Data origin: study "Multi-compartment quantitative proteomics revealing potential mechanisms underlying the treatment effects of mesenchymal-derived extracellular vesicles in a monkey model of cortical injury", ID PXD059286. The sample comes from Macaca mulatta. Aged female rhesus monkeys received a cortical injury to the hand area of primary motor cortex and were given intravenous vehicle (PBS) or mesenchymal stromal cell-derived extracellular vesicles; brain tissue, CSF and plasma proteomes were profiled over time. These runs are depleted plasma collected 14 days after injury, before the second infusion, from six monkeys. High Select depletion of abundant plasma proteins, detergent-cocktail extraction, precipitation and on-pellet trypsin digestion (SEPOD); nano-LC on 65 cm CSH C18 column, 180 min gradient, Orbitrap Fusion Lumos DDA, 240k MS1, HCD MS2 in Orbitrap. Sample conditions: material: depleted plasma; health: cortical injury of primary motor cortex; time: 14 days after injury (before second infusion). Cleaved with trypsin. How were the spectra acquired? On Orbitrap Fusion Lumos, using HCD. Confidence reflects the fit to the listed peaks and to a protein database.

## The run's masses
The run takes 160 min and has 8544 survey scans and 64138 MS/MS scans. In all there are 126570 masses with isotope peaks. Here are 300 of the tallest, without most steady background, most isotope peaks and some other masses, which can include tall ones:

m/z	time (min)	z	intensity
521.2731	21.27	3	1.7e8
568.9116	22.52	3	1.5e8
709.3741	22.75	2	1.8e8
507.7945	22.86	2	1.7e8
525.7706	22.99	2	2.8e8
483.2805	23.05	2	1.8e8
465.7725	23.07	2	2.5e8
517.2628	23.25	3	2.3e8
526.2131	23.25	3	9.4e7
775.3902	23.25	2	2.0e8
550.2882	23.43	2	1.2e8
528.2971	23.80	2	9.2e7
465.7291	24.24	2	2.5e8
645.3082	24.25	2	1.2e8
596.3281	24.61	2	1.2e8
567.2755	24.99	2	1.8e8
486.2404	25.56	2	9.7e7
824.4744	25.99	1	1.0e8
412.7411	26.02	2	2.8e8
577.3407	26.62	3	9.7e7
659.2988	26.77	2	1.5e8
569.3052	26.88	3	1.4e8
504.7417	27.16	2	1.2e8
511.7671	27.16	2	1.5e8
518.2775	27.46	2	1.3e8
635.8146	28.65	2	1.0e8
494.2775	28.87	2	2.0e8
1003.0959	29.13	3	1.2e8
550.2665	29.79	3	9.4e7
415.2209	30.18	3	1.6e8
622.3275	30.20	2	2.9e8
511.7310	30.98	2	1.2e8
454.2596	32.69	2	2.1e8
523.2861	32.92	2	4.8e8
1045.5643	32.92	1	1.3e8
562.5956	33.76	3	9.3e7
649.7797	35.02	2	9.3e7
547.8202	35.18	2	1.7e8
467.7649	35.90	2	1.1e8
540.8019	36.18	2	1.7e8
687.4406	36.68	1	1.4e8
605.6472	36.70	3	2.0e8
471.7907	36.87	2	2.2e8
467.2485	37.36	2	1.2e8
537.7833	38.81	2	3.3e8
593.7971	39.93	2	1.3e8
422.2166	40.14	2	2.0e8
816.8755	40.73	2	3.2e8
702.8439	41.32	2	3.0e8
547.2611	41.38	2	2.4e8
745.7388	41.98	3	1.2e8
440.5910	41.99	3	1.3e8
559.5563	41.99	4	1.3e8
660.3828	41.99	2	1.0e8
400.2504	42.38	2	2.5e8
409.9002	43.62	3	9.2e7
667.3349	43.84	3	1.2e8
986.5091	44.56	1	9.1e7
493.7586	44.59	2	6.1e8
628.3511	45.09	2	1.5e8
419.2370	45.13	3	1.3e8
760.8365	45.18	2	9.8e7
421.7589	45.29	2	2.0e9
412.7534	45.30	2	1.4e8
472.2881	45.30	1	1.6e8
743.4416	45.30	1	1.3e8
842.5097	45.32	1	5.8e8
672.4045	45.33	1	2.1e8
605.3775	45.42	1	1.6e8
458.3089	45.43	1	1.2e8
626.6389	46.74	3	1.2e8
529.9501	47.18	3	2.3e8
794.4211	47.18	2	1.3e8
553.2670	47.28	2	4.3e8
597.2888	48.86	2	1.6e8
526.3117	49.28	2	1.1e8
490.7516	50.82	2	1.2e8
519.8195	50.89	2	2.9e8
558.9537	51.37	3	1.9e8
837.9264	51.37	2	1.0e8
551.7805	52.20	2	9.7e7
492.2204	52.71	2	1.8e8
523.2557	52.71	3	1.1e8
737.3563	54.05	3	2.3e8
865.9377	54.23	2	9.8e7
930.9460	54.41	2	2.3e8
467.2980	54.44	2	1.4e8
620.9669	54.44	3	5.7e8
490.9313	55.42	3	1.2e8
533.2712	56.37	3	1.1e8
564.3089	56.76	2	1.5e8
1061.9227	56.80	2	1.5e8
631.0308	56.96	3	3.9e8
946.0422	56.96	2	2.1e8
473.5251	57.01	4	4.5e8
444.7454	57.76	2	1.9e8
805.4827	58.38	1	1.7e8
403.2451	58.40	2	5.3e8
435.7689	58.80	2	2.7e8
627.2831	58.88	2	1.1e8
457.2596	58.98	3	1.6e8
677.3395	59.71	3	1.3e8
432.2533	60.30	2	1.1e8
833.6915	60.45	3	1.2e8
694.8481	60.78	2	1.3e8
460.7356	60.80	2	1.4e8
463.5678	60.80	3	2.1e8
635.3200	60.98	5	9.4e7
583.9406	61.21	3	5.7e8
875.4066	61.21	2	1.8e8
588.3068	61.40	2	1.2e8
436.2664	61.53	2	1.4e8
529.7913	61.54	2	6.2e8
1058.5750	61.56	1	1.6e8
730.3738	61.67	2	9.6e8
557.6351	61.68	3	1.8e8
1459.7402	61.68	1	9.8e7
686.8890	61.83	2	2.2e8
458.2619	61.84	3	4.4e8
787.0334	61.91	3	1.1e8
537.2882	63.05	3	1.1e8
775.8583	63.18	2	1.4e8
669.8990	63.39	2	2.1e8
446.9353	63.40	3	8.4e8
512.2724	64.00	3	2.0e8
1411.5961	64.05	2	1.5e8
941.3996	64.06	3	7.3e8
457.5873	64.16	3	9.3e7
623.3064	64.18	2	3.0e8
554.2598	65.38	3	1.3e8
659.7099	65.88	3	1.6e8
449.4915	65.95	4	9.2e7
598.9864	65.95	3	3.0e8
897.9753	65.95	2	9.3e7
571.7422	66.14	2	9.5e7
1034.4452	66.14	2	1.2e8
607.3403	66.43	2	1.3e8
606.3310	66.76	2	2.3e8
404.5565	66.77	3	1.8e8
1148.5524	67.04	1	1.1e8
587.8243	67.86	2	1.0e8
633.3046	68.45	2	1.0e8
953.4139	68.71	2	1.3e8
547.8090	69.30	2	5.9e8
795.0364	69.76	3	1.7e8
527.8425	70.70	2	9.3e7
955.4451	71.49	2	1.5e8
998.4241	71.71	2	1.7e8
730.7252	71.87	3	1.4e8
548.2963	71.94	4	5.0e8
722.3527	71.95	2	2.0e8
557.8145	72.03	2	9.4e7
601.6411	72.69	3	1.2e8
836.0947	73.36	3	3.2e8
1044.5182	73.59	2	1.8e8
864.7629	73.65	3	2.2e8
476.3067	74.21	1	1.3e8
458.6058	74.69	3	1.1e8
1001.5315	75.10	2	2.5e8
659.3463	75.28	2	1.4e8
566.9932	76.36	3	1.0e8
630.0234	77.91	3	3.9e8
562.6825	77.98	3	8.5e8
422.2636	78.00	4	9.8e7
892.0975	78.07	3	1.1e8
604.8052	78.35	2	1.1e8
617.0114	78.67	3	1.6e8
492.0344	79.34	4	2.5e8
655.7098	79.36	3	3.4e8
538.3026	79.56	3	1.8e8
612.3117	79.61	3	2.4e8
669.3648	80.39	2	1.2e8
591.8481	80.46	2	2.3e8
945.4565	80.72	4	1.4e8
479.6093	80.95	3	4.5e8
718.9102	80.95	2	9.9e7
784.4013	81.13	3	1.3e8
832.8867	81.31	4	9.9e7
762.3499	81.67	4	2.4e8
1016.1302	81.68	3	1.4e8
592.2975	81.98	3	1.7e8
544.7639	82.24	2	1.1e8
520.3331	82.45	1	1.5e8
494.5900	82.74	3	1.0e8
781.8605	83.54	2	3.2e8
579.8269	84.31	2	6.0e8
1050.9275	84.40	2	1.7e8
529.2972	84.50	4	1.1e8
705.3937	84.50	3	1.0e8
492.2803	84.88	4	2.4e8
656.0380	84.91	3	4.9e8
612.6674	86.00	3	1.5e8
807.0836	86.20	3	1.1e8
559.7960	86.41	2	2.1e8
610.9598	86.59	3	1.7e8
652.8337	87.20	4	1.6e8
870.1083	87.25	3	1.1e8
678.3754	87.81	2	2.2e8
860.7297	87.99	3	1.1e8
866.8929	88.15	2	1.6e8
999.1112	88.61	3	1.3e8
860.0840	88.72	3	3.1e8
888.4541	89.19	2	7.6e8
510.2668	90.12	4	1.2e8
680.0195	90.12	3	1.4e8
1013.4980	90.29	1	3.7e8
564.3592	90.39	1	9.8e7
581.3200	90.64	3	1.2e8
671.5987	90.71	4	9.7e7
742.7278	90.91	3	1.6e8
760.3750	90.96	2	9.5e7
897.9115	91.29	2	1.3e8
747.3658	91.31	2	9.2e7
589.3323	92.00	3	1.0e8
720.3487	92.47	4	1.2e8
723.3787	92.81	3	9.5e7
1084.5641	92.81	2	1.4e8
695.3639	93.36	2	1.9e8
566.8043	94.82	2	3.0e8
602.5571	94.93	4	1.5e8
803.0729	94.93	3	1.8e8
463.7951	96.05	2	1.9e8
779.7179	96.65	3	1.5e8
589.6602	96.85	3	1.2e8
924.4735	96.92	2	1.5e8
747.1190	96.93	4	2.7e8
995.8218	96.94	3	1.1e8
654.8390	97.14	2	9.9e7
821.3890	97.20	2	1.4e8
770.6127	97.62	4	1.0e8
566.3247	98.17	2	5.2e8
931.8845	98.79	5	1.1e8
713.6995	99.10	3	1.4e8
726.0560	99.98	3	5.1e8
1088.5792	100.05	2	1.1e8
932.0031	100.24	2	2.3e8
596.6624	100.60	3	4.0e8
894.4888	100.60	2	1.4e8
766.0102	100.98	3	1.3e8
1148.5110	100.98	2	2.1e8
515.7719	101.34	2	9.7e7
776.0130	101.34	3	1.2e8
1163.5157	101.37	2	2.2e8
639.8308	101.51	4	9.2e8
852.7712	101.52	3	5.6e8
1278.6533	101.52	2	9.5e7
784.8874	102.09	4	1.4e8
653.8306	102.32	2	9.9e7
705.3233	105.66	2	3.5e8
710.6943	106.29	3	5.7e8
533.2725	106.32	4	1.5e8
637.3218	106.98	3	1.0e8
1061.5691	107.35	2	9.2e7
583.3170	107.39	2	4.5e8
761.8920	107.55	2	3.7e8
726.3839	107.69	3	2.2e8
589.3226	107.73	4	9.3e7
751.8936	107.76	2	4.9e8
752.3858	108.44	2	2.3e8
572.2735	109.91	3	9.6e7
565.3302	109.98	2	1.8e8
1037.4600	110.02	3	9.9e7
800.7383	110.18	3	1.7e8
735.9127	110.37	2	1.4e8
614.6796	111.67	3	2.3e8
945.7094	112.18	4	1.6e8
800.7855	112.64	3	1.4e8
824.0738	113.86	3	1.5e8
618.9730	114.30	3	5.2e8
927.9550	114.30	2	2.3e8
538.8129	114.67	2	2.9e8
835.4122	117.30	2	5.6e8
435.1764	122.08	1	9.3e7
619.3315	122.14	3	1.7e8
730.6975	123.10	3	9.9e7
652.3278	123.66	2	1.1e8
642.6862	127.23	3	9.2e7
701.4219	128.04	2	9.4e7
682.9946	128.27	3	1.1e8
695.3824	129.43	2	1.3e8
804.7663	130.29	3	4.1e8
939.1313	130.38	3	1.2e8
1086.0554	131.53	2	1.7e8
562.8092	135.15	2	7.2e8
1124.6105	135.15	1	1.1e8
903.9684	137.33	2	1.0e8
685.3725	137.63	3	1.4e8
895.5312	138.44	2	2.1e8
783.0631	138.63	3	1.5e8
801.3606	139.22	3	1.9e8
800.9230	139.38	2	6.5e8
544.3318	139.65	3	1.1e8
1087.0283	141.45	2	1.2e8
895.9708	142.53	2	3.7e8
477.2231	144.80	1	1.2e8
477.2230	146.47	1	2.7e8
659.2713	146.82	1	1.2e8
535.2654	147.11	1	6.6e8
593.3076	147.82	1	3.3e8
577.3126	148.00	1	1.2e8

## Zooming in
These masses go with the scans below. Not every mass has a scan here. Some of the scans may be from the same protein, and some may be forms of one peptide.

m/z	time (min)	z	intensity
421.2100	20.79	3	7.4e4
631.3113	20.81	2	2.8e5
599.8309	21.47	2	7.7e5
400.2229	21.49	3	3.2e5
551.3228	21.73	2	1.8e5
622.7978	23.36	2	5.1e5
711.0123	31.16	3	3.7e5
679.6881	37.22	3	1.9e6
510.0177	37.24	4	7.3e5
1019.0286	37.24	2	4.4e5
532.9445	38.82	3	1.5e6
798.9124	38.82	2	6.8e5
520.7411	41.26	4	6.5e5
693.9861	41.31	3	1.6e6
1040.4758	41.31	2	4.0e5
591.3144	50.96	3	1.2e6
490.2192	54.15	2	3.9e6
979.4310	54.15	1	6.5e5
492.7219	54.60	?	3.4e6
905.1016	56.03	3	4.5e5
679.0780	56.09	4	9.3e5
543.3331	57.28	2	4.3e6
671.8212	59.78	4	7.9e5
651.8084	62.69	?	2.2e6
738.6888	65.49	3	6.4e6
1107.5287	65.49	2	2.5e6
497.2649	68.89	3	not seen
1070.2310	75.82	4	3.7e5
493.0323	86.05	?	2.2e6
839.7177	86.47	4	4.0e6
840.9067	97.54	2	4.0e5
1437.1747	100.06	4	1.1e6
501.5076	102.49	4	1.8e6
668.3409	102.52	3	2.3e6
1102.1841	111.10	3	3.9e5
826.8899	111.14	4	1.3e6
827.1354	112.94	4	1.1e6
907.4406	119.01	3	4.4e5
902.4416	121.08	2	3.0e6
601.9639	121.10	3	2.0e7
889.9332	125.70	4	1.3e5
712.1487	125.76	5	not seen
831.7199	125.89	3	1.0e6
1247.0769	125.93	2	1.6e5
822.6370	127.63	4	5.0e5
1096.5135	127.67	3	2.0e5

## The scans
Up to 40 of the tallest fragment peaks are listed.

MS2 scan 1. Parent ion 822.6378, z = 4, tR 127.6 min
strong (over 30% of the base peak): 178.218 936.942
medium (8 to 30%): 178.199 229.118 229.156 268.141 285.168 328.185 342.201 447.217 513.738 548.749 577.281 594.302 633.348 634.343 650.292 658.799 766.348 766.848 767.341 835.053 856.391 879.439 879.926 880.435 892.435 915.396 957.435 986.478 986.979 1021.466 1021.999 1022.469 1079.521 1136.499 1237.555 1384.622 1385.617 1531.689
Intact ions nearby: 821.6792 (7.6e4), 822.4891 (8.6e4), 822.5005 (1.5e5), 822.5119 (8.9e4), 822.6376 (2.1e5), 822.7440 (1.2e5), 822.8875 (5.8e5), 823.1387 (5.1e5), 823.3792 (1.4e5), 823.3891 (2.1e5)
Identified fragments:
mz,ion
633.348,y5
892.435,y8 +SGD
1021.466,y9 +E
1136.499,y10 +D
1237.555,y11 +T
1384.622,y12 +F
1531.689,y13 +F
766.348,y13++
879.439,y15++ +LL
936.942,y16++ +D
986.478,y17++ +V
1021.999,y18++ +A
285.168,b2 +QR
594.302,b5 +PPD
856.391,b7 +FD
957.435,b8 +T
658.799,b12++
268.141,b2-NH3
577.281,b5-NH3
513.738,b9-H2O++
650.292,b12-NH3++
229.118,int DL
328.185,int VDL
342.201,int DLL
766.848,y13++ isotope
1022.469,y9 isotope
1385.617,y12 isotope
Top hit: QRPPDFDTSSNAVDLLFFTDESGDSRGWK (99%)

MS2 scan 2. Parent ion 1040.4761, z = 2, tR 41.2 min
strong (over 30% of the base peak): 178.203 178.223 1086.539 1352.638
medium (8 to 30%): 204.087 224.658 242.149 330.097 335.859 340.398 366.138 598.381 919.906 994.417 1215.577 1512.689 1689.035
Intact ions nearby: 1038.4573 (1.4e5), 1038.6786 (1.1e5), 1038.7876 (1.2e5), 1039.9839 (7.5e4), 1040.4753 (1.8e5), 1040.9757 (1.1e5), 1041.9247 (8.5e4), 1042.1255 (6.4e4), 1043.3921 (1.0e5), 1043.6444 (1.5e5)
Identified fragments:
mz,ion
1086.539,y8
1215.577,y9 +E
1352.638,y10 +H
1512.689,y11 +C[Carbamidomethyl]
919.906,y13++ +YY
242.149,b2 +IQ
994.417,b7
Top hit: IQYYC[Carbamidomethyl]HEPYYKMQTR (90%)

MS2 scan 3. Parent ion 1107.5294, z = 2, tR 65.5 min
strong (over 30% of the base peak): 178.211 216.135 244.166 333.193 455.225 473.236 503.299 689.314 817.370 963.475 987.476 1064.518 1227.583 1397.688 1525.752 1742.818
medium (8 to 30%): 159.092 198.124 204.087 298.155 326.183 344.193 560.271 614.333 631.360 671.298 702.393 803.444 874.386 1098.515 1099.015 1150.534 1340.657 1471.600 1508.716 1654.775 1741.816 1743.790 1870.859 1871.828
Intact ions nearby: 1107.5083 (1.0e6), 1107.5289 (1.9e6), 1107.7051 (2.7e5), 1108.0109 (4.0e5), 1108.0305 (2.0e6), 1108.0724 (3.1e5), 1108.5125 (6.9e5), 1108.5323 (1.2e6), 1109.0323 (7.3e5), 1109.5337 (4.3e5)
Identified fragments:
mz,ion
333.193,y2 +WK
503.299,y4 +GI
631.360,y5 +Q
702.393,y6 +A
803.444,y7 +T
963.475,y8 +C[Carbamidomethyl]
1064.518,y9 +T
1227.583,y10 +Y
1340.657,y11 +L
1397.688,y12 +G
1525.752,y13 +Q
1654.775,y14 +E
1741.816,y15 +S
1870.859,y16 +E
344.193,b4
473.236,b5 +E
560.271,b6 +S
689.314,b7 +E
817.370,b8 +Q
874.386,b9 +G
987.476,b10 +L
1150.534,b11 +Y
614.333,y5-NH3
1508.716,y13-NH3
326.183,b4-H2O
455.225,b5-H2O
671.298,b7-H2O
1098.515,prec-H2O++
1099.015,prec-NH3++
198.124,int SK-H2O
216.135,int SK
159.092,imm W
1742.818,y15 isotope
Top hit: AGSKESEQGLYTC[Carbamidomethyl]TAQGIWK (99%)

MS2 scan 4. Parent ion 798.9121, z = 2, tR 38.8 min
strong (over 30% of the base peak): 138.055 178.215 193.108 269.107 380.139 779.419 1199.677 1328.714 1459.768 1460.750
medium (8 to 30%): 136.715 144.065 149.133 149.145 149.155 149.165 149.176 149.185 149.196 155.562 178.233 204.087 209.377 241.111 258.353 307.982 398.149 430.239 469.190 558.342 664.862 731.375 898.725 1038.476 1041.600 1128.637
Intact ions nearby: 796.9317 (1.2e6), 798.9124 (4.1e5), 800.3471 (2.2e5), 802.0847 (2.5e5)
Identified fragments:
mz,ion
430.239,y4
558.342,y5 +K
1041.600,y9
1128.637,y10 +S
1199.677,y11 +A
1328.714,y12 +E
664.862,y12++
1459.768,y13 +M
269.107,b2 +HM
398.149,b3 +E
469.190,b4 +A
380.139,b3-H2O
241.111,a2
Top hit: HMEASLQELKASPR (99%)

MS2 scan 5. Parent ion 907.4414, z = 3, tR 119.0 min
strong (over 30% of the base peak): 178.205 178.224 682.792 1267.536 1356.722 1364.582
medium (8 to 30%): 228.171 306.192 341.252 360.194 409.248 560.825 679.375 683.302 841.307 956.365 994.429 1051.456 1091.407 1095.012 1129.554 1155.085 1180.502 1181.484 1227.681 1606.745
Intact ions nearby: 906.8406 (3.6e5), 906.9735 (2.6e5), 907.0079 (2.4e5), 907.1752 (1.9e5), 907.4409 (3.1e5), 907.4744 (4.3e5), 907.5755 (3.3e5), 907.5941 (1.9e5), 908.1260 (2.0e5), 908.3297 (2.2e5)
Identified fragments:
mz,ion
409.248,y3 +YVK
994.429,y7
1051.456,y8 +G
1180.502,y9 +E
1267.536,y10 +S
1364.582,y11 +P
682.792,y11++
228.171,b2 +VK
341.252,b3 +L
1227.681,b10
1356.722,b11 +E
Top hit: VKLVFQHFDLEPSEGC[Carbamidomethyl]FYDYVK (90%)

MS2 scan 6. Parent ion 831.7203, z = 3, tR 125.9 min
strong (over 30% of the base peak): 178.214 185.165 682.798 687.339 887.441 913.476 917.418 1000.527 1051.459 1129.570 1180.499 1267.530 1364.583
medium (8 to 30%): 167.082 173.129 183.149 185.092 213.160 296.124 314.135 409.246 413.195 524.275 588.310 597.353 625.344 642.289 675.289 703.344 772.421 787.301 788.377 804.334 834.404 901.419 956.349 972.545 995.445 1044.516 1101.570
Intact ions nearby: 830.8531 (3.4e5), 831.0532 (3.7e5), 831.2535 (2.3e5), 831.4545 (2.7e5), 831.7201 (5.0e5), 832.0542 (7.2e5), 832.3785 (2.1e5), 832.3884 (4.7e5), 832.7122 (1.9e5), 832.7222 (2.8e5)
Relative to scan 5, the neutral mass is about 227.16 Da lighter. Shared peaks include that scan's y3, y8, y9, y10, y11 and y11++. Shifted by that mass: that scan's b10 to 1000.527 (b8 here), b11 to 1129.570 (b9 here).
Identified fragments:
mz,ion
409.246,y3 +YVK
524.275,y4 +D
687.339,y5 +Y
834.404,y6 +F
1051.459,y8 +GC[Carbamidomethyl]
1180.499,y9 +E
1267.530,y10 +S
1364.583,y11 +P
682.798,y11++
213.160,b2 +LV
625.344,b5 +FQH
772.421,b6 +F
887.441,b7 +D
1000.527,b8 +L
1129.570,b9 +E
185.165,a2
597.353,a5
1101.570,a9
167.082,int PS-H2O
185.092,int PS
296.124,int EPS-H2O
314.135,int EPS
413.195,int FQH
Top hit: LVFQHFDLEPSEGC[Carbamidomethyl]FYDYVK (99%)
Looks chimeric with: TNTNVNC[Carbamidomethyl]PIEC[Carbamidomethyl]FMPLDVQADR [z=3] - y5 588.310, b7 804.334, y8 913.476, y9 1044.516

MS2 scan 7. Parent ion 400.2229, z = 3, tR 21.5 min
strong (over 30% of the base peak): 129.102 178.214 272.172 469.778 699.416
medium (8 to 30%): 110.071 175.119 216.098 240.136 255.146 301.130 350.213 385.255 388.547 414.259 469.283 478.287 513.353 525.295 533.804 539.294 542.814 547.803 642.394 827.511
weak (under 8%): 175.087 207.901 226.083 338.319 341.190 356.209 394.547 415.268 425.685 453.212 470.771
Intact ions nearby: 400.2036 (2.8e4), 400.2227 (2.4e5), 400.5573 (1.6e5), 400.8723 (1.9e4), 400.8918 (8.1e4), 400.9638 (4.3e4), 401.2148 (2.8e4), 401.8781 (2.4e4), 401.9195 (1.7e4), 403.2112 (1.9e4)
Identified fragments:
mz,ion
175.119,y1 +R
272.172,y2 +P
385.255,y3 +I
513.353,y4 +K
642.394,y5 +E
699.416,y6 +G
350.213,y6++
827.511,y7 +K
414.259,y7++
478.287,y8++ +Q
542.814,y9++ +E
255.146,y2-NH3
469.283,y8-H2O++
469.778,y8-NH3++
533.804,y9-H2O++
226.083,b2-H2O
216.098,a2
394.547,prec-NH3+++
Top hit: NEQKGEKIPR (99%)

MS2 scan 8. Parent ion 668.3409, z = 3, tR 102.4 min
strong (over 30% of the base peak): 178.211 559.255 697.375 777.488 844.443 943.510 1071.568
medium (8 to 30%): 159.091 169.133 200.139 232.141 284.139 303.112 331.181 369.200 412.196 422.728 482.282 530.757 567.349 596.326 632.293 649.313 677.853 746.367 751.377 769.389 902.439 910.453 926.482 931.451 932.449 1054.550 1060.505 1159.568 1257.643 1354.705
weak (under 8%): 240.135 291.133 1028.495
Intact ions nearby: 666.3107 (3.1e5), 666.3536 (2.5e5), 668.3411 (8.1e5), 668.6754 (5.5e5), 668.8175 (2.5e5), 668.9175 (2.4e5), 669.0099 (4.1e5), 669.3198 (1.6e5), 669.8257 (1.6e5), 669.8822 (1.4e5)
Identified fragments:
mz,ion
232.141,y2 +GR
369.200,y3 +H
482.282,y4 +I
596.326,y5 +N
697.375,y6 +T
844.443,y7 +F
422.728,y7++
943.510,y8 +V
1071.568,y9 +Q
1257.643,y10 +W
1354.705,y11 +P
677.853,y11++
902.439,y15++
200.139,b2 +AK
331.181,b3 +M
649.313,b6 +GNF
746.367,b7 +P
932.449,b8 +W
1060.505,b9 +Q
530.757,b9++
1159.568,b10 +V
926.482,y8-NH3
1054.550,y9-NH3
632.293,b6-NH3
284.139,int PW
303.112,int MGN
412.196,int PWQ
159.091,imm W
Top hit: AKMGNFPWQVFTNIHGR (99%)

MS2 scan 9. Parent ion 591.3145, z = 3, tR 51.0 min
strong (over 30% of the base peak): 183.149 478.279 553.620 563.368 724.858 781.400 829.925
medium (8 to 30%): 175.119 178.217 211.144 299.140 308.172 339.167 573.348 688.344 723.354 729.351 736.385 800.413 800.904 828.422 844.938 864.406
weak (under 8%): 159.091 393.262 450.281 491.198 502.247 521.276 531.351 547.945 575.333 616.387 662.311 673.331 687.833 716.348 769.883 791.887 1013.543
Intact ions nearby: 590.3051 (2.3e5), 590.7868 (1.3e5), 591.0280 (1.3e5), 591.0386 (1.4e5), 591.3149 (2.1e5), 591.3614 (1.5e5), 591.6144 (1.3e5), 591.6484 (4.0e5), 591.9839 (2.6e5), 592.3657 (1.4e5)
Identified fragments:
mz,ion
175.119,y1 +R
575.333,y4 +TWL
864.406,y6 +C[Carbamidomethyl]E
724.858,y11++
781.400,y12++ +I
829.925,y13++ +P
553.620,y13+++
211.144,b2 +LP
716.348,y11-NH3++
183.149,a2
159.091,imm W
Top hit: LPIANRKDC[Carbamidomethyl]ETWLR (90%)

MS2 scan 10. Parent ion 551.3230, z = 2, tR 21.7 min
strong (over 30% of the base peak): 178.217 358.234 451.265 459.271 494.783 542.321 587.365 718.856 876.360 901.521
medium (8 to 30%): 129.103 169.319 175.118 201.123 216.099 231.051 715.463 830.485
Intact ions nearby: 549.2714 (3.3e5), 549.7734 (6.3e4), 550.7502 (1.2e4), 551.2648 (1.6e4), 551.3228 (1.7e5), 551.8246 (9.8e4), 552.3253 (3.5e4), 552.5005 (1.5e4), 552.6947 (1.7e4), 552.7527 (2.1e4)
Identified fragments:
mz,ion
175.118,y1 +R
459.271,y4 +NLG
587.365,y5 +K
715.463,y6 +K
358.234,y6++
830.485,y7 +D
901.521,y8 +A
451.265,y8++
494.783,y9++ +S
201.123,b2 +IS
542.321,prec-H2O++
Top hit: ISADKKNLGR (99%)

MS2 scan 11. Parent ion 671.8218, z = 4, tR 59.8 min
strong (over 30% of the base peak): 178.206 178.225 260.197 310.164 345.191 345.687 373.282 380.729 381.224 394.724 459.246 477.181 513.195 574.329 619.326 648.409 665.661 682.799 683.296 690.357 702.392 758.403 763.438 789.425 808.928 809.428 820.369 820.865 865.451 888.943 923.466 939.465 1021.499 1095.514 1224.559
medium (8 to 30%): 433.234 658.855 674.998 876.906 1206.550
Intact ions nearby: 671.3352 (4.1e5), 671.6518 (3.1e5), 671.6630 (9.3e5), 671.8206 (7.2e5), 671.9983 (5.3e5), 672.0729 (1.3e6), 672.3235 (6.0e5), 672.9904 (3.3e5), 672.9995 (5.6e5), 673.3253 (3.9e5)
Identified fragments:
mz,ion
658.855,y11++
758.403,y13++ +AQ
808.928,y14++ +T
888.943,y15++ +C[Carbamidomethyl]
939.465,y16++ +T
513.195,b5-H2O
809.428,y14++ isotope
Top hit: ESEQGLYTC[Carbamidomethyl]TAQGIWKNEQKGEK (60%)

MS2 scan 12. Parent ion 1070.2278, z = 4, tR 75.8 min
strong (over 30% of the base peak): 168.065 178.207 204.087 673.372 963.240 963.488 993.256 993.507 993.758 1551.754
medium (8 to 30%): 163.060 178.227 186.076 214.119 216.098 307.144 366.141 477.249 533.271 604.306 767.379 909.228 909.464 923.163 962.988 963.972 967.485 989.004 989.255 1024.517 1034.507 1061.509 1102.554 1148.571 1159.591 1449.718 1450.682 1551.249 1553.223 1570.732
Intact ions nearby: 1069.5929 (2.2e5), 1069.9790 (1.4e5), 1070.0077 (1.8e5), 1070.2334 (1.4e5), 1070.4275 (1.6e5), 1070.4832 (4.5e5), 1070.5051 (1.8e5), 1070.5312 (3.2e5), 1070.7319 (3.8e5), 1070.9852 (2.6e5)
Identified fragments:
mz,ion
533.271,y5
604.306,y6 +A
767.379,y7 +Y
1024.517,y10 +SGI
214.119,b2 +VN
1159.591,b10
909.464,b16++
168.065,HexNAc-2H2O oxonium
186.076,HexNAc-H2O oxonium
204.087,HexNAc oxonium
366.141,HexHexNAc oxonium
1034.507,Y1+++
1449.718,Y0++
1551.249,Y1++
1551.754,Y1++ isotope
Top hit: VNFLASNIHYPSKN[Glycan:HexNAc2Hex6]MTGSGIYAPSSSR via the M+1 peak (90%)

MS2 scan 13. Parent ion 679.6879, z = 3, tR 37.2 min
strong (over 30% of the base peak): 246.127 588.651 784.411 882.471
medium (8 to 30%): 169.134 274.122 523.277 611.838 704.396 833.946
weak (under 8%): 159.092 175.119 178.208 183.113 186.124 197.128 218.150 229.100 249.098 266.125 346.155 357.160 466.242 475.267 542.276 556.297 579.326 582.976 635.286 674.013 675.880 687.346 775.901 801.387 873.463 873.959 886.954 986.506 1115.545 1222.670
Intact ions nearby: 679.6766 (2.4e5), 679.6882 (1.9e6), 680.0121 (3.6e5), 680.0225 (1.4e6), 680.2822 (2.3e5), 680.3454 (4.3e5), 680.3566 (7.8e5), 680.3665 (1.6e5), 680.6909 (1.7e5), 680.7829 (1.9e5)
Identified fragments:
mz,ion
175.119,y1 +R
1222.670,y10
611.838,y10++
675.880,y11++ +K
704.396,y12++ +G
784.411,y13++ +C[Carbamidomethyl]
833.946,y14++ +V
556.297,y14+++
882.471,y15++ +P
588.651,y15+++
274.122,b2 +C[Carbamidomethyl]L
775.901,y13-NH3++
873.463,y15-H2O++
873.959,y15-NH3++
246.127,a2
674.013,prec-NH3+++
169.134,int PV-CO
186.124,int GK
197.128,int PV
346.155,int C[Carbamidomethyl]GK
357.160,int PVC[Carbamidomethyl]
542.276,int PVC[Carbamidomethyl]GK
Top hit: C[Carbamidomethyl]LPVC[Carbamidomethyl]GKPVNPVEQRQR (90%)
Looks chimeric with: HQTVLQNTEGKNPDAWAK [z=3] - y2 218.150, b2 266.125, b4 466.242, y4 475.267, b5 579.326, y6 687.346, y7 801.387, y9 986.506, y10 1115.545

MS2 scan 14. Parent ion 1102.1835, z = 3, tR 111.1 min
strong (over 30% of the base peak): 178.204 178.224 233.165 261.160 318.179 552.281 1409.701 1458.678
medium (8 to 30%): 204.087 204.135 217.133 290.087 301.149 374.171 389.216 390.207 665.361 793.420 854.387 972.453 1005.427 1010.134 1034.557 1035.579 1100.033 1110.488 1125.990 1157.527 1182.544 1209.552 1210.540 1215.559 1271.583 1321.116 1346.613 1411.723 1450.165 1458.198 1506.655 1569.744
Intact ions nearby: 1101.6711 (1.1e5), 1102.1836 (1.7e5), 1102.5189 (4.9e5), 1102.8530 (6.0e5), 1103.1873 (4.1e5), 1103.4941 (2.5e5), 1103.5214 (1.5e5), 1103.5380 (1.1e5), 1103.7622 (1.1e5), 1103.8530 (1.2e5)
Identified fragments:
mz,ion
204.135,y2 +GK
318.179,y3 +N
389.216,y4 +A
552.281,y5 +Y
665.361,y6 +I
793.420,y7 +Q
1034.557,y9 +QL
1409.701,y12 +PYD
1569.744,y13 +C[Carbamidomethyl]
1100.033,y18++
1157.527,y19++ +D
1271.583,y21++ +ID
1458.198,y24++ +PFE
972.453,y24+++
261.160,b2 +FL
390.207,b3 +E
1458.678,b23++
301.149,y3-NH3
1450.165,b23-NH3++
233.165,a2
374.171,int EPF
Top hit: FLEPFEIDDHQQVHC[Carbamidomethyl]PYDQLQIYANGK (99%)

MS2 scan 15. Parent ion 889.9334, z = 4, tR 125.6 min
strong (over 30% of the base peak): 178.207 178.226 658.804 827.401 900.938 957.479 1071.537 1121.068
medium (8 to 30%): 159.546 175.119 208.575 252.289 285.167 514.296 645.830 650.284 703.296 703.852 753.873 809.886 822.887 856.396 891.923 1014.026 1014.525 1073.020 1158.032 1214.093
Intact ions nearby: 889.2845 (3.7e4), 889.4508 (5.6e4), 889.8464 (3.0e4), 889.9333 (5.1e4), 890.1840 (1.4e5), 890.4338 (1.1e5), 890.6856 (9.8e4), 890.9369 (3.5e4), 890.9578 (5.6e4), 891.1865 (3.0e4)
Relative to scan 1, the neutral mass is about 269.18 Da heavier. Recurring here: scan 1's b2, b7 and b12++. Moved by the same mass, divided by the ion's charge: scan 1's y13++ to 900.938 (y15++ here), y15++ to 1014.026 (y17++ here), y16++ to 1071.537 (y18++ here), y17++ to 1121.068 (y19++ here).
Identified fragments:
mz,ion
175.119,y1 +R
645.830,y11++
753.873,y13++ +TD
827.401,y14++ +F
900.938,y15++ +F
957.479,y16++ +L
1014.026,y17++ +L
1071.537,y18++ +D
1121.068,y19++ +V
285.167,b2 +QR
856.396,b7
658.804,b12++
891.923,y15-H2O++
650.284,b12-NH3++
1014.525,y17++ isotope
Top hit: QRPPDFDTSSNAVDLLFFTDESGDSRGWKLR (90%)

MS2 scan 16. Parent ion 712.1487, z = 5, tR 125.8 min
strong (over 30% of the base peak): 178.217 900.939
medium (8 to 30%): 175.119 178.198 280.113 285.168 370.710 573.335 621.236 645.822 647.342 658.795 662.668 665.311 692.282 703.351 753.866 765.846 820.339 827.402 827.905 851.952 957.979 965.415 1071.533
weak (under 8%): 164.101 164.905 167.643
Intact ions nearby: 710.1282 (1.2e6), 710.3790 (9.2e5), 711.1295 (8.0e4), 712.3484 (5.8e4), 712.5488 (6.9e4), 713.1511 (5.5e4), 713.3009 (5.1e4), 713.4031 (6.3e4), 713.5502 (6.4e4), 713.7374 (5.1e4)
The same neutral mass as scan 15, at another charge and at about the same time. The peaks in common include scan 15's b2, b12++, y1, y11++, y13++, y14++, y15++ and y18++.
Identified fragments:
mz,ion
175.119,y1 +R
645.822,y11++
703.351,y12++ +D
753.866,y13++ +T
827.402,y14++ +F
900.939,y15++ +F
1071.533,y18++ +DLL
285.168,b2 +QR
658.795,b12++
765.846,b14++ +VD
827.905,y14++ isotope
Top hit: QRPPDFDTSSNAVDLLFFTDESGDSRGWKLR (90%)

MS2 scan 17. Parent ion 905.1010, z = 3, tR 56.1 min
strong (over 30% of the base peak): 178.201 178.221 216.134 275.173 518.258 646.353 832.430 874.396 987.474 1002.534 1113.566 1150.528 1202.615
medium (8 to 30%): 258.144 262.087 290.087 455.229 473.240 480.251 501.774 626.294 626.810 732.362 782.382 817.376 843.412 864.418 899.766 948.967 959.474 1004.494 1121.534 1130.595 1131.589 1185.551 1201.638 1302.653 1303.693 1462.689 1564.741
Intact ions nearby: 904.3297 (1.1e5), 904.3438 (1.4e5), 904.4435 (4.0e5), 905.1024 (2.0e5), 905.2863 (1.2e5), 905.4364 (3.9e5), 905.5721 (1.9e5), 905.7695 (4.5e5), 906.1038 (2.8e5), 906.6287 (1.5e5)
Compared with scan 3, this peptide measures about 499.24 Da heavier. Recurring here: scan 3's b5, b8, b9, b10 and b11. Shifted by that mass: that scan's y2 to 832.430 (y6 here), y4 to 1002.534 (y8 here), y5 to 1130.595 (y9 here), y6 to 1201.638 (y10 here), y8 to 1462.689 (y12 here).
Identified fragments:
mz,ion
275.173,y2 +QK
518.258,y4 +NE
646.353,y5 +K
832.430,y6 +W
1002.534,y8 +GI
501.774,y8++
1130.595,y9 +Q
1201.638,y10 +A
1462.689,y12 +C[Carbamidomethyl]T
782.382,y13++ +T
948.967,y16++ +GLY
1185.551,y20++
473.240,b5
817.376,b8 +SEQ
874.396,b9 +G
987.474,b10 +L
1150.528,b11 +Y
626.294,b12++ +T
258.144,y2-NH3
1113.566,y9-NH3
1004.494,y17-NH3++
455.229,b5-H2O
959.474,a10
216.134,int SK
262.087,int TC[Carbamidomethyl]
1131.589,y9 isotope
Top hit: AGSKESEQGLYTC[Carbamidomethyl]TAQGIWKNEQK (99%)

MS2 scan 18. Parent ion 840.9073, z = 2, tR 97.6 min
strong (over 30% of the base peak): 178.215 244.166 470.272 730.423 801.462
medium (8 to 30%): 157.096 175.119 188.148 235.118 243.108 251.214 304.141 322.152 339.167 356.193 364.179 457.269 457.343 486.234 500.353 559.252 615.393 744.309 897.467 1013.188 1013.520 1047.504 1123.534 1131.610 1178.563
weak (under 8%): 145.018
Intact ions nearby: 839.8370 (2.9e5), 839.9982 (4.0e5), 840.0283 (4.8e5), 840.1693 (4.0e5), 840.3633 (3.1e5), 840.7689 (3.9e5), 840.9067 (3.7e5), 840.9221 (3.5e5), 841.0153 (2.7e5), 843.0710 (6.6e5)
Identified fragments:
mz,ion
244.166,y2 +PK
457.269,y4 +NV
1047.504,y9
1178.563,y10 +M
243.108,b2 +QN
356.193,b3 +L
339.167,b3-NH3
486.234,b4-NH3
Top hit: QNLFMGEEQFNVPK (90%)

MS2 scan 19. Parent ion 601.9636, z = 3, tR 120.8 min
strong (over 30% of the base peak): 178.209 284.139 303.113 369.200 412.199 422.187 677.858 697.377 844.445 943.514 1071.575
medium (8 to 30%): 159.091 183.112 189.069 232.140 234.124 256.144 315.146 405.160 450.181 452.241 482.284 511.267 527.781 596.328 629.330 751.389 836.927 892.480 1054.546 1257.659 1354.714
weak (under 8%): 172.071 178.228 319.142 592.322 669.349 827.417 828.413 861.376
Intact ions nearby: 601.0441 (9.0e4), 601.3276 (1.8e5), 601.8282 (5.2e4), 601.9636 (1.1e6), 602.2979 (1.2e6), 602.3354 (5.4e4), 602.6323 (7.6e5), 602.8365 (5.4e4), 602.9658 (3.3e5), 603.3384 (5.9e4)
Relative to scan 8, the neutral mass is about 199.13 Da lighter. Shared peaks include scan 8's y5, y6, y7, y8, y9, y10, y11 and y11++. Moved by the same mass: that scan's b6 to 450.181 (b4 here), b9 to 861.376 (b7 here).
Identified fragments:
mz,ion
232.140,y2 +GR
369.200,y3 +H
482.284,y4 +I
596.328,y5 +N
697.377,y6 +T
844.445,y7 +F
943.514,y8 +V
1071.575,y9 +Q
1257.659,y10 +W
629.330,y10++
1354.714,y11 +P
677.858,y11++
751.389,y12++ +F
836.927,y14++ +GN
189.069,b2 +MG
303.113,b3 +N
450.181,b4 +F
861.376,b7 +PWQ
827.417,y7-NH3
1054.546,y9-NH3
527.781,y9-NH3++
669.349,y11-NH3++
828.413,y14-NH3++
422.187,a4
172.071,int GN
256.144,int PW-CO
284.139,int PW
315.146,int WQ
319.142,int GNF
412.199,int PWQ
511.267,int PWQV
159.091,imm W
Top hit: MGNFPWQVFTNIHGR (99%)

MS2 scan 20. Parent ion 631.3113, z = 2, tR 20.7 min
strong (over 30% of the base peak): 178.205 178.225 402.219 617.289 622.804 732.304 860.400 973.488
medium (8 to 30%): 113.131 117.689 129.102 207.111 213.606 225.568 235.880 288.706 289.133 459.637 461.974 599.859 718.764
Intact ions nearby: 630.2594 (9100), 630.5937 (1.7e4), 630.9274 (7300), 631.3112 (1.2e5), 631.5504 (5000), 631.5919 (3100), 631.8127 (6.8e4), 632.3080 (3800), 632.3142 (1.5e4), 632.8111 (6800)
Identified fragments:
mz,ion
617.289,y5
732.304,y6 +D
860.400,y7 +K
973.488,y8 +I
289.133,b2 +C[Carbamidomethyl]K
402.219,b3 +I
622.804,prec-NH3++
Top hit: C[Carbamidomethyl]KIKDC[Carbamidomethyl]GQPR (90%)

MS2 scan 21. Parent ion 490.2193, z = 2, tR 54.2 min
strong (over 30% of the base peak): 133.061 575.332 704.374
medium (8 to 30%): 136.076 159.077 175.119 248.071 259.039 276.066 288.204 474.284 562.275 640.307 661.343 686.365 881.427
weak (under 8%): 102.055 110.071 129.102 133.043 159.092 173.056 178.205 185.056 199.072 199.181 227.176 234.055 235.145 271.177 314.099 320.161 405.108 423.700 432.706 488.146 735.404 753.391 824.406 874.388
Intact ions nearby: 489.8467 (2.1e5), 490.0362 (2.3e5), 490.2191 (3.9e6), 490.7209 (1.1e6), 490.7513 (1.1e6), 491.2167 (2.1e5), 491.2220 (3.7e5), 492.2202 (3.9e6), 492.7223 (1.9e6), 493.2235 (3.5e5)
Identified fragments:
mz,ion
175.119,y1 +R
288.204,y2 +L
474.284,y3 +W
575.332,y4 +T
704.374,y5 +E
432.706,y6++ +C[Carbamidomethyl]
276.066,b2 +DC[Carbamidomethyl]
405.108,b3 +E
271.177,y2-NH3
686.365,y5-H2O
423.700,y6-H2O++
488.146,b4-H2O
248.071,a2
102.055,imm E
133.043,imm C(cam)
159.092,imm W
Top hit: DC[Carbamidomethyl]ETWLR (99%)

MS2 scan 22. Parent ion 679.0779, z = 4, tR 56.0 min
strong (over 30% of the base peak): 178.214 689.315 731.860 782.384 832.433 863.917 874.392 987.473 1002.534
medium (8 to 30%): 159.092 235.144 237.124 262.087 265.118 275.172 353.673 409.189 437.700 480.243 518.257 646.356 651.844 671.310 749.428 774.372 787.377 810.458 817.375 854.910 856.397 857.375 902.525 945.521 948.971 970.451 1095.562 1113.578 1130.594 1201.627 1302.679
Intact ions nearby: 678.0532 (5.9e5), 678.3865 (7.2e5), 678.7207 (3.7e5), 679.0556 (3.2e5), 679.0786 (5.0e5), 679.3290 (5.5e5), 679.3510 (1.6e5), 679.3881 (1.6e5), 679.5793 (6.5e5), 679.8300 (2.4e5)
Same neutral mass as scan 17, at another charge and at about the same time. The peaks in common include scan 17's y4, y5, y6, y8, y9, y10, y13++ and y16++.
Identified fragments:
mz,ion
275.172,y2 +QK
518.257,y4 +NE
646.356,y5 +K
832.433,y6 +W
945.521,y7 +I
1002.534,y8 +G
1130.594,y9 +Q
1201.627,y10 +A
1302.679,y11 +T
651.844,y11++
731.860,y12++ +C[Carbamidomethyl]
782.384,y13++ +T
863.917,y14++ +Y
948.971,y16++ +GL
237.124,b5++
689.315,b7 +SE
817.375,b8 +Q
409.189,b8++
874.392,b9 +G
437.700,b9++
987.473,b10 +L
856.397,b16++
1113.578,y9-NH3
854.910,y14-H2O++
671.310,b7-H2O
857.375,b9-NH3
970.451,b10-NH3
262.087,int TC[Carbamidomethyl]
265.118,int YT
159.092,imm W
Top hit: AGSKESEQGLYTC[Carbamidomethyl]TAQGIWKNEQK (99%)

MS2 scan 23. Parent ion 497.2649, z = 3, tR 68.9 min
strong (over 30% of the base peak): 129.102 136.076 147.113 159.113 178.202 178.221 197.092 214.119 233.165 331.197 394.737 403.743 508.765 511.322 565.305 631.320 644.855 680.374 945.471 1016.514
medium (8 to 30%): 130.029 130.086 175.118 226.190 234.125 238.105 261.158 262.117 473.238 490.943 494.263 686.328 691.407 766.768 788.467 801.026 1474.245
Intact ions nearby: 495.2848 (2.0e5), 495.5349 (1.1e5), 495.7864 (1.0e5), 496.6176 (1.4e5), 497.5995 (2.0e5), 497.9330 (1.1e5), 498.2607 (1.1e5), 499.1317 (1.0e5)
Identified fragments:
mz,ion
147.113,y1 +K
331.197,y3 +PS
494.263,y4 +Y
631.320,y5 +H
945.471,y8 +SNI
473.238,y8++
1016.514,y9 +A
508.765,y9++
565.305,y10++ +L
214.119,b2 +VN
129.102,y1-H2O
130.086,y1-NH3
197.092,b2-NH3
136.076,imm Y
Top hit: VNFLASNIHYPSK (99%)

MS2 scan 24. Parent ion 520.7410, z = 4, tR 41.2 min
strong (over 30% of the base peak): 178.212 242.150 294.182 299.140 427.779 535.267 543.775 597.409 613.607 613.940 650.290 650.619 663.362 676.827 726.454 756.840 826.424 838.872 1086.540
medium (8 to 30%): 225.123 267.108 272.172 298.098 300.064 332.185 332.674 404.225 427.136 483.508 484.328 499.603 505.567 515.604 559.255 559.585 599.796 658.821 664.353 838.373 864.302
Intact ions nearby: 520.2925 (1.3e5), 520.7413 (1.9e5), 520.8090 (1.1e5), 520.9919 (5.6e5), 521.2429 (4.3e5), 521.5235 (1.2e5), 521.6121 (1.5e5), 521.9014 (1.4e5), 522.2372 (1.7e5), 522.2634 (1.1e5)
Identified fragments:
mz,ion
404.225,y3 +QTR
535.267,y4 +M
663.362,y5 +K
332.185,y5++
826.424,y6 +Y
1086.540,y8 +PY
543.775,y8++
676.827,y10++ +HE
756.840,y11++ +C[Carbamidomethyl]
838.373,y12++ +Y
559.255,y12+++
613.607,y13+++ +Y
242.150,b2 +IQ
838.872,b12++
559.585,b12+++
225.123,b2-NH3
267.108,int HE
298.098,int C[Carbamidomethyl]H
613.940,y13+++ isotope
Top hit: IQYYC[Carbamidomethyl]HEPYYKMQTR (99%)

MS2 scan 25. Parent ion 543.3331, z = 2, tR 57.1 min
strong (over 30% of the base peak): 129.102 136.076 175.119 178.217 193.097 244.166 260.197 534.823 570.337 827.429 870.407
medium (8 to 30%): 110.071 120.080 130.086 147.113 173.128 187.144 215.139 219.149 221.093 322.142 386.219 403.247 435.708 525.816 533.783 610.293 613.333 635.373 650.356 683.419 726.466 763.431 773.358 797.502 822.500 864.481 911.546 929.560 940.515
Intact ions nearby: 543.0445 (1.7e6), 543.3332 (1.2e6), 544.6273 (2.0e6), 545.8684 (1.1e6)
Identified fragments:
mz,ion
175.119,y1 +R
570.337,y5
683.419,y6 +L
403.247,b3 +FVR
726.466,b6 +LPI
797.502,b7 +A
911.546,b8 +N
822.500,y7-NH3
386.219,b3-NH3
219.149,a2
534.823,prec-NH3++
120.080,imm F
Top hit: FVRLPIANR (99%)

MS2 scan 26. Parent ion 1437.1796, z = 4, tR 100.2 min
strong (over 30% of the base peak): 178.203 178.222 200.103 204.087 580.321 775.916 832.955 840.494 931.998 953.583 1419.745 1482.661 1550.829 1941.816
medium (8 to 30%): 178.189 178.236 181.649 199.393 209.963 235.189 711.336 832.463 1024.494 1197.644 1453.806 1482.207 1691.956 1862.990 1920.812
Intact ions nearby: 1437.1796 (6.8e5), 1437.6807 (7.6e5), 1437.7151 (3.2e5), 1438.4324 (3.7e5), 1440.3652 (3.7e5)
Identified fragments: no ion series assigned
Top hit: no peptide assigned

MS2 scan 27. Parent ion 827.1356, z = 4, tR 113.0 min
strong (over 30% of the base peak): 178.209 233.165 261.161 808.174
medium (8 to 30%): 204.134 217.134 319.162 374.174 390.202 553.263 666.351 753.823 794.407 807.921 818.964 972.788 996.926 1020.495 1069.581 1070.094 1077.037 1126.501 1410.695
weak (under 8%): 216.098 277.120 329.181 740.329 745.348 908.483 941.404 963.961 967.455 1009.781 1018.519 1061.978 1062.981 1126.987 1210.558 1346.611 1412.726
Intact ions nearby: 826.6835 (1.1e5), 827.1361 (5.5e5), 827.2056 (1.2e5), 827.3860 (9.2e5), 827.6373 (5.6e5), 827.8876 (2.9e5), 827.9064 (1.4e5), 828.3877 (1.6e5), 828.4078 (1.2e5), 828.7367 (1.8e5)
Against scan 14, the neutral mass is about 0.98 Da heavier. Recurring here: scan 14's b2, b3 and y2. Shifted by that mass: scan 14's y3 to 319.162, y5 to 553.263, y6 to 666.351, y7 to 794.407, y12 to 1410.695.
Identified fragments:
mz,ion
204.134,y2 +GK
319.162,y3 +N[Deamidated]
553.263,y5 +YA
666.351,y6 +I
794.407,y7 +Q
1410.695,y12
261.161,b2 +FL
390.202,b3 +E
972.788,b23+++
1018.519,y9-NH3
1126.987,b18-H2O++
233.165,a2
277.120,int FE
374.174,int EPF
Top hit: FLEPFEIDDHQQVHC[Carbamidomethyl]PYDQLQIYAN[Deamidated]GK (90%)

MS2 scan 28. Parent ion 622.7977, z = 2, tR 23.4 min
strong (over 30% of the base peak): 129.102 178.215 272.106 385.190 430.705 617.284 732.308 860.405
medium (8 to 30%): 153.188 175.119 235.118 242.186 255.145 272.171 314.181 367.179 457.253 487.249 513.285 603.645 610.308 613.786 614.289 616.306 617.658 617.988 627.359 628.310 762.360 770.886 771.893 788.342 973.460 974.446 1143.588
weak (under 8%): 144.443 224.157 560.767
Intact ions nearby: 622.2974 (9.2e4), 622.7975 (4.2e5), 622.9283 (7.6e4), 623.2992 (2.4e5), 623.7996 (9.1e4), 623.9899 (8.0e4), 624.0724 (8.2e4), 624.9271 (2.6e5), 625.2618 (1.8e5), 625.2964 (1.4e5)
Relative to scan 20, the neutral mass is about 17.03 Da lighter. The peaks in common include that scan's y5, y6 and y7. Moved by the same mass: scan 20's b2 to 272.106, b3 to 385.190.
Identified fragments:
mz,ion
175.119,y1 +R
272.171,y2 +P
457.253,y4 +GQ
617.284,y5 +C[Carbamidomethyl]
732.308,y6 +D
860.405,y7 +K
430.705,y7++
487.249,y8++ +I
272.106,b2 +C[Pyro-carbamidomethyl]K
385.190,b3 +I
513.285,b4 +K
628.310,b5 +D
788.342,b6 +C[Carbamidomethyl]
255.145,y2-NH3
367.179,b3-H2O
613.786,prec-H2O++
614.289,prec-NH3++
242.186,int KI
Top hit: C[Pyro-carbamidomethyl]KIKDC[Carbamidomethyl]GQPR (75%)

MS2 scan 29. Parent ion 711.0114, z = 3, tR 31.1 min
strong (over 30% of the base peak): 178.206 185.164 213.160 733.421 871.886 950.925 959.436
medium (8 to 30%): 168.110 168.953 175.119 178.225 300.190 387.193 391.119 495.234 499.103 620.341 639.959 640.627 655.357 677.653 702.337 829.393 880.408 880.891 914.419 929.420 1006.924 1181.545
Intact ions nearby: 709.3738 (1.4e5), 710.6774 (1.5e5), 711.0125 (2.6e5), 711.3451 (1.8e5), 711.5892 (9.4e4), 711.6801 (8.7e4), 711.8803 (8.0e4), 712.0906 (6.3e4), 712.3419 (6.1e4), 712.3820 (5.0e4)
Identified fragments:
mz,ion
175.119,y1 +R
387.193,y6++
495.234,y8++ +SE
880.408,y14++
959.436,y16++ +SA
639.959,y16+++
677.653,y17+++ +I
213.160,b2 +VI
300.190,b3 +S
871.886,y14-NH3++
950.925,y16-NH3++
185.164,a2
Top hit: VISAPEMRQESEQGPC[Carbamidomethyl]RR via the M+1 peak (90%)

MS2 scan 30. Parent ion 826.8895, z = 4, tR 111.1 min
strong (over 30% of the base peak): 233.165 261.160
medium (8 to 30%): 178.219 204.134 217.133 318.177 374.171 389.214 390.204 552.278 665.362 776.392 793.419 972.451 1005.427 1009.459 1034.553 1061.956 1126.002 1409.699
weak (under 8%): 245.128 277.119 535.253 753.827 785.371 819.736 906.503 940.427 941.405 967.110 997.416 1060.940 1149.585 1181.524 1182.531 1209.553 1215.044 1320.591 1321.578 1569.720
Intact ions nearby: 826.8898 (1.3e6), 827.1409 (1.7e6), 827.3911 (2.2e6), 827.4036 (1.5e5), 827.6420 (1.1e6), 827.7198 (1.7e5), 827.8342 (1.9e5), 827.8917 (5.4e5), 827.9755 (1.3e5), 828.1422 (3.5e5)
Same neutral mass as scan 14, in a different charge state and at about the same time. Recurring here: scan 14's y4, y5, y6, y7, y9, y12, y13 and y24+++.
Identified fragments:
mz,ion
204.134,y2 +GK
318.177,y3 +N
389.214,y4 +A
552.278,y5 +Y
665.362,y6 +I
793.419,y7 +Q
906.503,y8 +L
1034.553,y9 +Q
1149.585,y10 +D
1409.699,y12 +PY
1569.720,y13 +C[Carbamidomethyl]
785.371,y13++
1215.044,y20++
972.451,y24+++
261.160,b2 +FL
390.204,b3 +E
1320.591,b21++
535.253,y5-NH3
776.392,y7-NH3
233.165,a2
217.133,int PF-CO
245.128,int PF
277.119,int FE
374.171,int EPF
Top hit: FLEPFEIDDHQQVHC[Carbamidomethyl]PYDQLQIYANGK (99%)

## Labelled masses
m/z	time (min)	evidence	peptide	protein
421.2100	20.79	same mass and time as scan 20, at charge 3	C[Carbamidomethyl]KIKDC[Carbamidomethyl]GQPR	C1R
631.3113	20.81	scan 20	C[Carbamidomethyl]KIKDC[Carbamidomethyl]GQPR	C1R
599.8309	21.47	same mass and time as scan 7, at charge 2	NEQKGEKIPR	C1R
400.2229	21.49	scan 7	NEQKGEKIPR	C1R
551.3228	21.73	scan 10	ISADKKNLGR	C1R
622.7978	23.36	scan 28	C[Pyro-carbamidomethyl]KIKDC[Carbamidomethyl]GQPR (uncertain)	C1R, if the peptide is right
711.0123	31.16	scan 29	VISAPEMRQESEQGPC[Carbamidomethyl]RR via the M+1 peak	IGFBP5
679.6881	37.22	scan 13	C[Carbamidomethyl]LPVC[Carbamidomethyl]GKPVNPVEQRQR	C1R
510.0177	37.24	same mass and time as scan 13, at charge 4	C[Carbamidomethyl]LPVC[Carbamidomethyl]GKPVNPVEQRQR	C1R
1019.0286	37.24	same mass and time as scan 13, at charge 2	C[Carbamidomethyl]LPVC[Carbamidomethyl]GKPVNPVEQRQR	C1R
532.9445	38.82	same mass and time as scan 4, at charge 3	HMEASLQELKASPR	IGFBP5
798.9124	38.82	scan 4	HMEASLQELKASPR	IGFBP5
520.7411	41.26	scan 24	IQYYC[Carbamidomethyl]HEPYYKMQTR	C1R
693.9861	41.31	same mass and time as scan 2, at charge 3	IQYYC[Carbamidomethyl]HEPYYKMQTR	C1R
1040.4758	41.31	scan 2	IQYYC[Carbamidomethyl]HEPYYKMQTR	C1R
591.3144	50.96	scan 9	LPIANRKDC[Carbamidomethyl]ETWLR	C1R
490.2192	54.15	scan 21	DC[Carbamidomethyl]ETWLR	C1R
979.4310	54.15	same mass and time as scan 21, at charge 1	DC[Carbamidomethyl]ETWLR	C1R
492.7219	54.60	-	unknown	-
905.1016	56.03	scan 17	AGSKESEQGLYTC[Carbamidomethyl]TAQGIWKNEQK	C1R
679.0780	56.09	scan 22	AGSKESEQGLYTC[Carbamidomethyl]TAQGIWKNEQK	C1R
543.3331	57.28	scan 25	FVRLPIANR	C1R
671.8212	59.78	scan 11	ESEQGLYTC[Carbamidomethyl]TAQGIWKNEQKGEK (uncertain)	C1R, if the peptide is right
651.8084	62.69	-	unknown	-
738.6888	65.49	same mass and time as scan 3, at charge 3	AGSKESEQGLYTC[Carbamidomethyl]TAQGIWK	C1R
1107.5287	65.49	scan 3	AGSKESEQGLYTC[Carbamidomethyl]TAQGIWK	C1R
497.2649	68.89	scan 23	VNFLASNIHYPSK	Pantetheinase (G7MQC4)
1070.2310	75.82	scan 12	VNFLASNIHYPSKN[Glycan:HexNAc2Hex6]MTGSGIYAPSSSR via the M+1 peak	Pantetheinase (G7MQC4)
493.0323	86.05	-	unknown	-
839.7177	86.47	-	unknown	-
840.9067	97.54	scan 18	QNLFMGEEQFNVPK	Pantetheinase (G7MQC4)
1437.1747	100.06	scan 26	unknown	-
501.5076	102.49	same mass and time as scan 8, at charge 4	AKMGNFPWQVFTNIHGR	C1R
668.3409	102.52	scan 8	AKMGNFPWQVFTNIHGR	C1R
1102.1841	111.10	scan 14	FLEPFEIDDHQQVHC[Carbamidomethyl]PYDQLQIYANGK	C1R
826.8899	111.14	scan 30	FLEPFEIDDHQQVHC[Carbamidomethyl]PYDQLQIYANGK	C1R
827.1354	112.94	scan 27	FLEPFEIDDHQQVHC[Carbamidomethyl]PYDQLQIYAN[Deamidated]GK	C1R
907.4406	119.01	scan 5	VKLVFQHFDLEPSEGC[Carbamidomethyl]FYDYVK	C1R
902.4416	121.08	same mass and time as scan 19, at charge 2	MGNFPWQVFTNIHGR	C1R
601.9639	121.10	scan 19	MGNFPWQVFTNIHGR	C1R
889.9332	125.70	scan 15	QRPPDFDTSSNAVDLLFFTDESGDSRGWKLR	C1R
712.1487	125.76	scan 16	QRPPDFDTSSNAVDLLFFTDESGDSRGWKLR	C1R
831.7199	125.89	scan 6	LVFQHFDLEPSEGC[Carbamidomethyl]FYDYVK	C1R
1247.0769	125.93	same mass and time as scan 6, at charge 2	LVFQHFDLEPSEGC[Carbamidomethyl]FYDYVK	C1R
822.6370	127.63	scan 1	QRPPDFDTSSNAVDLLFFTDESGDSRGWK	C1R
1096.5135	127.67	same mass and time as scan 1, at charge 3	QRPPDFDTSSNAVDLLFFTDESGDSRGWK	C1R

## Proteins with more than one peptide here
- Scans 1, 2, 3, 5, 6, 7, 8, 9, 10, 13, 14, 15, 16, 17, 19, 20, 21, 22, 24, 25, 27 and 30: 17 peptides of Complement C1r subcomponent (C1R, F7DNJ5). These scans cover residues 59-90, 239-265, 274-304, 374-383, 405-466, 473-489 and 612-628 of its 708 residues. Scans 11 and 28 may belong here too.
- Scans 4 and 29: 2 peptides of Insulin-like growth factor-binding protein 5 (IGFBP5, F6YKJ0). These scans cover residues 177-208 of its 272 residues.
- Scans 12, 18 and 23: 3 peptides of Pantetheinase (EGK_15340, G7MQC4). These scans cover residues 179-192 and 260-286 of its 513 residues.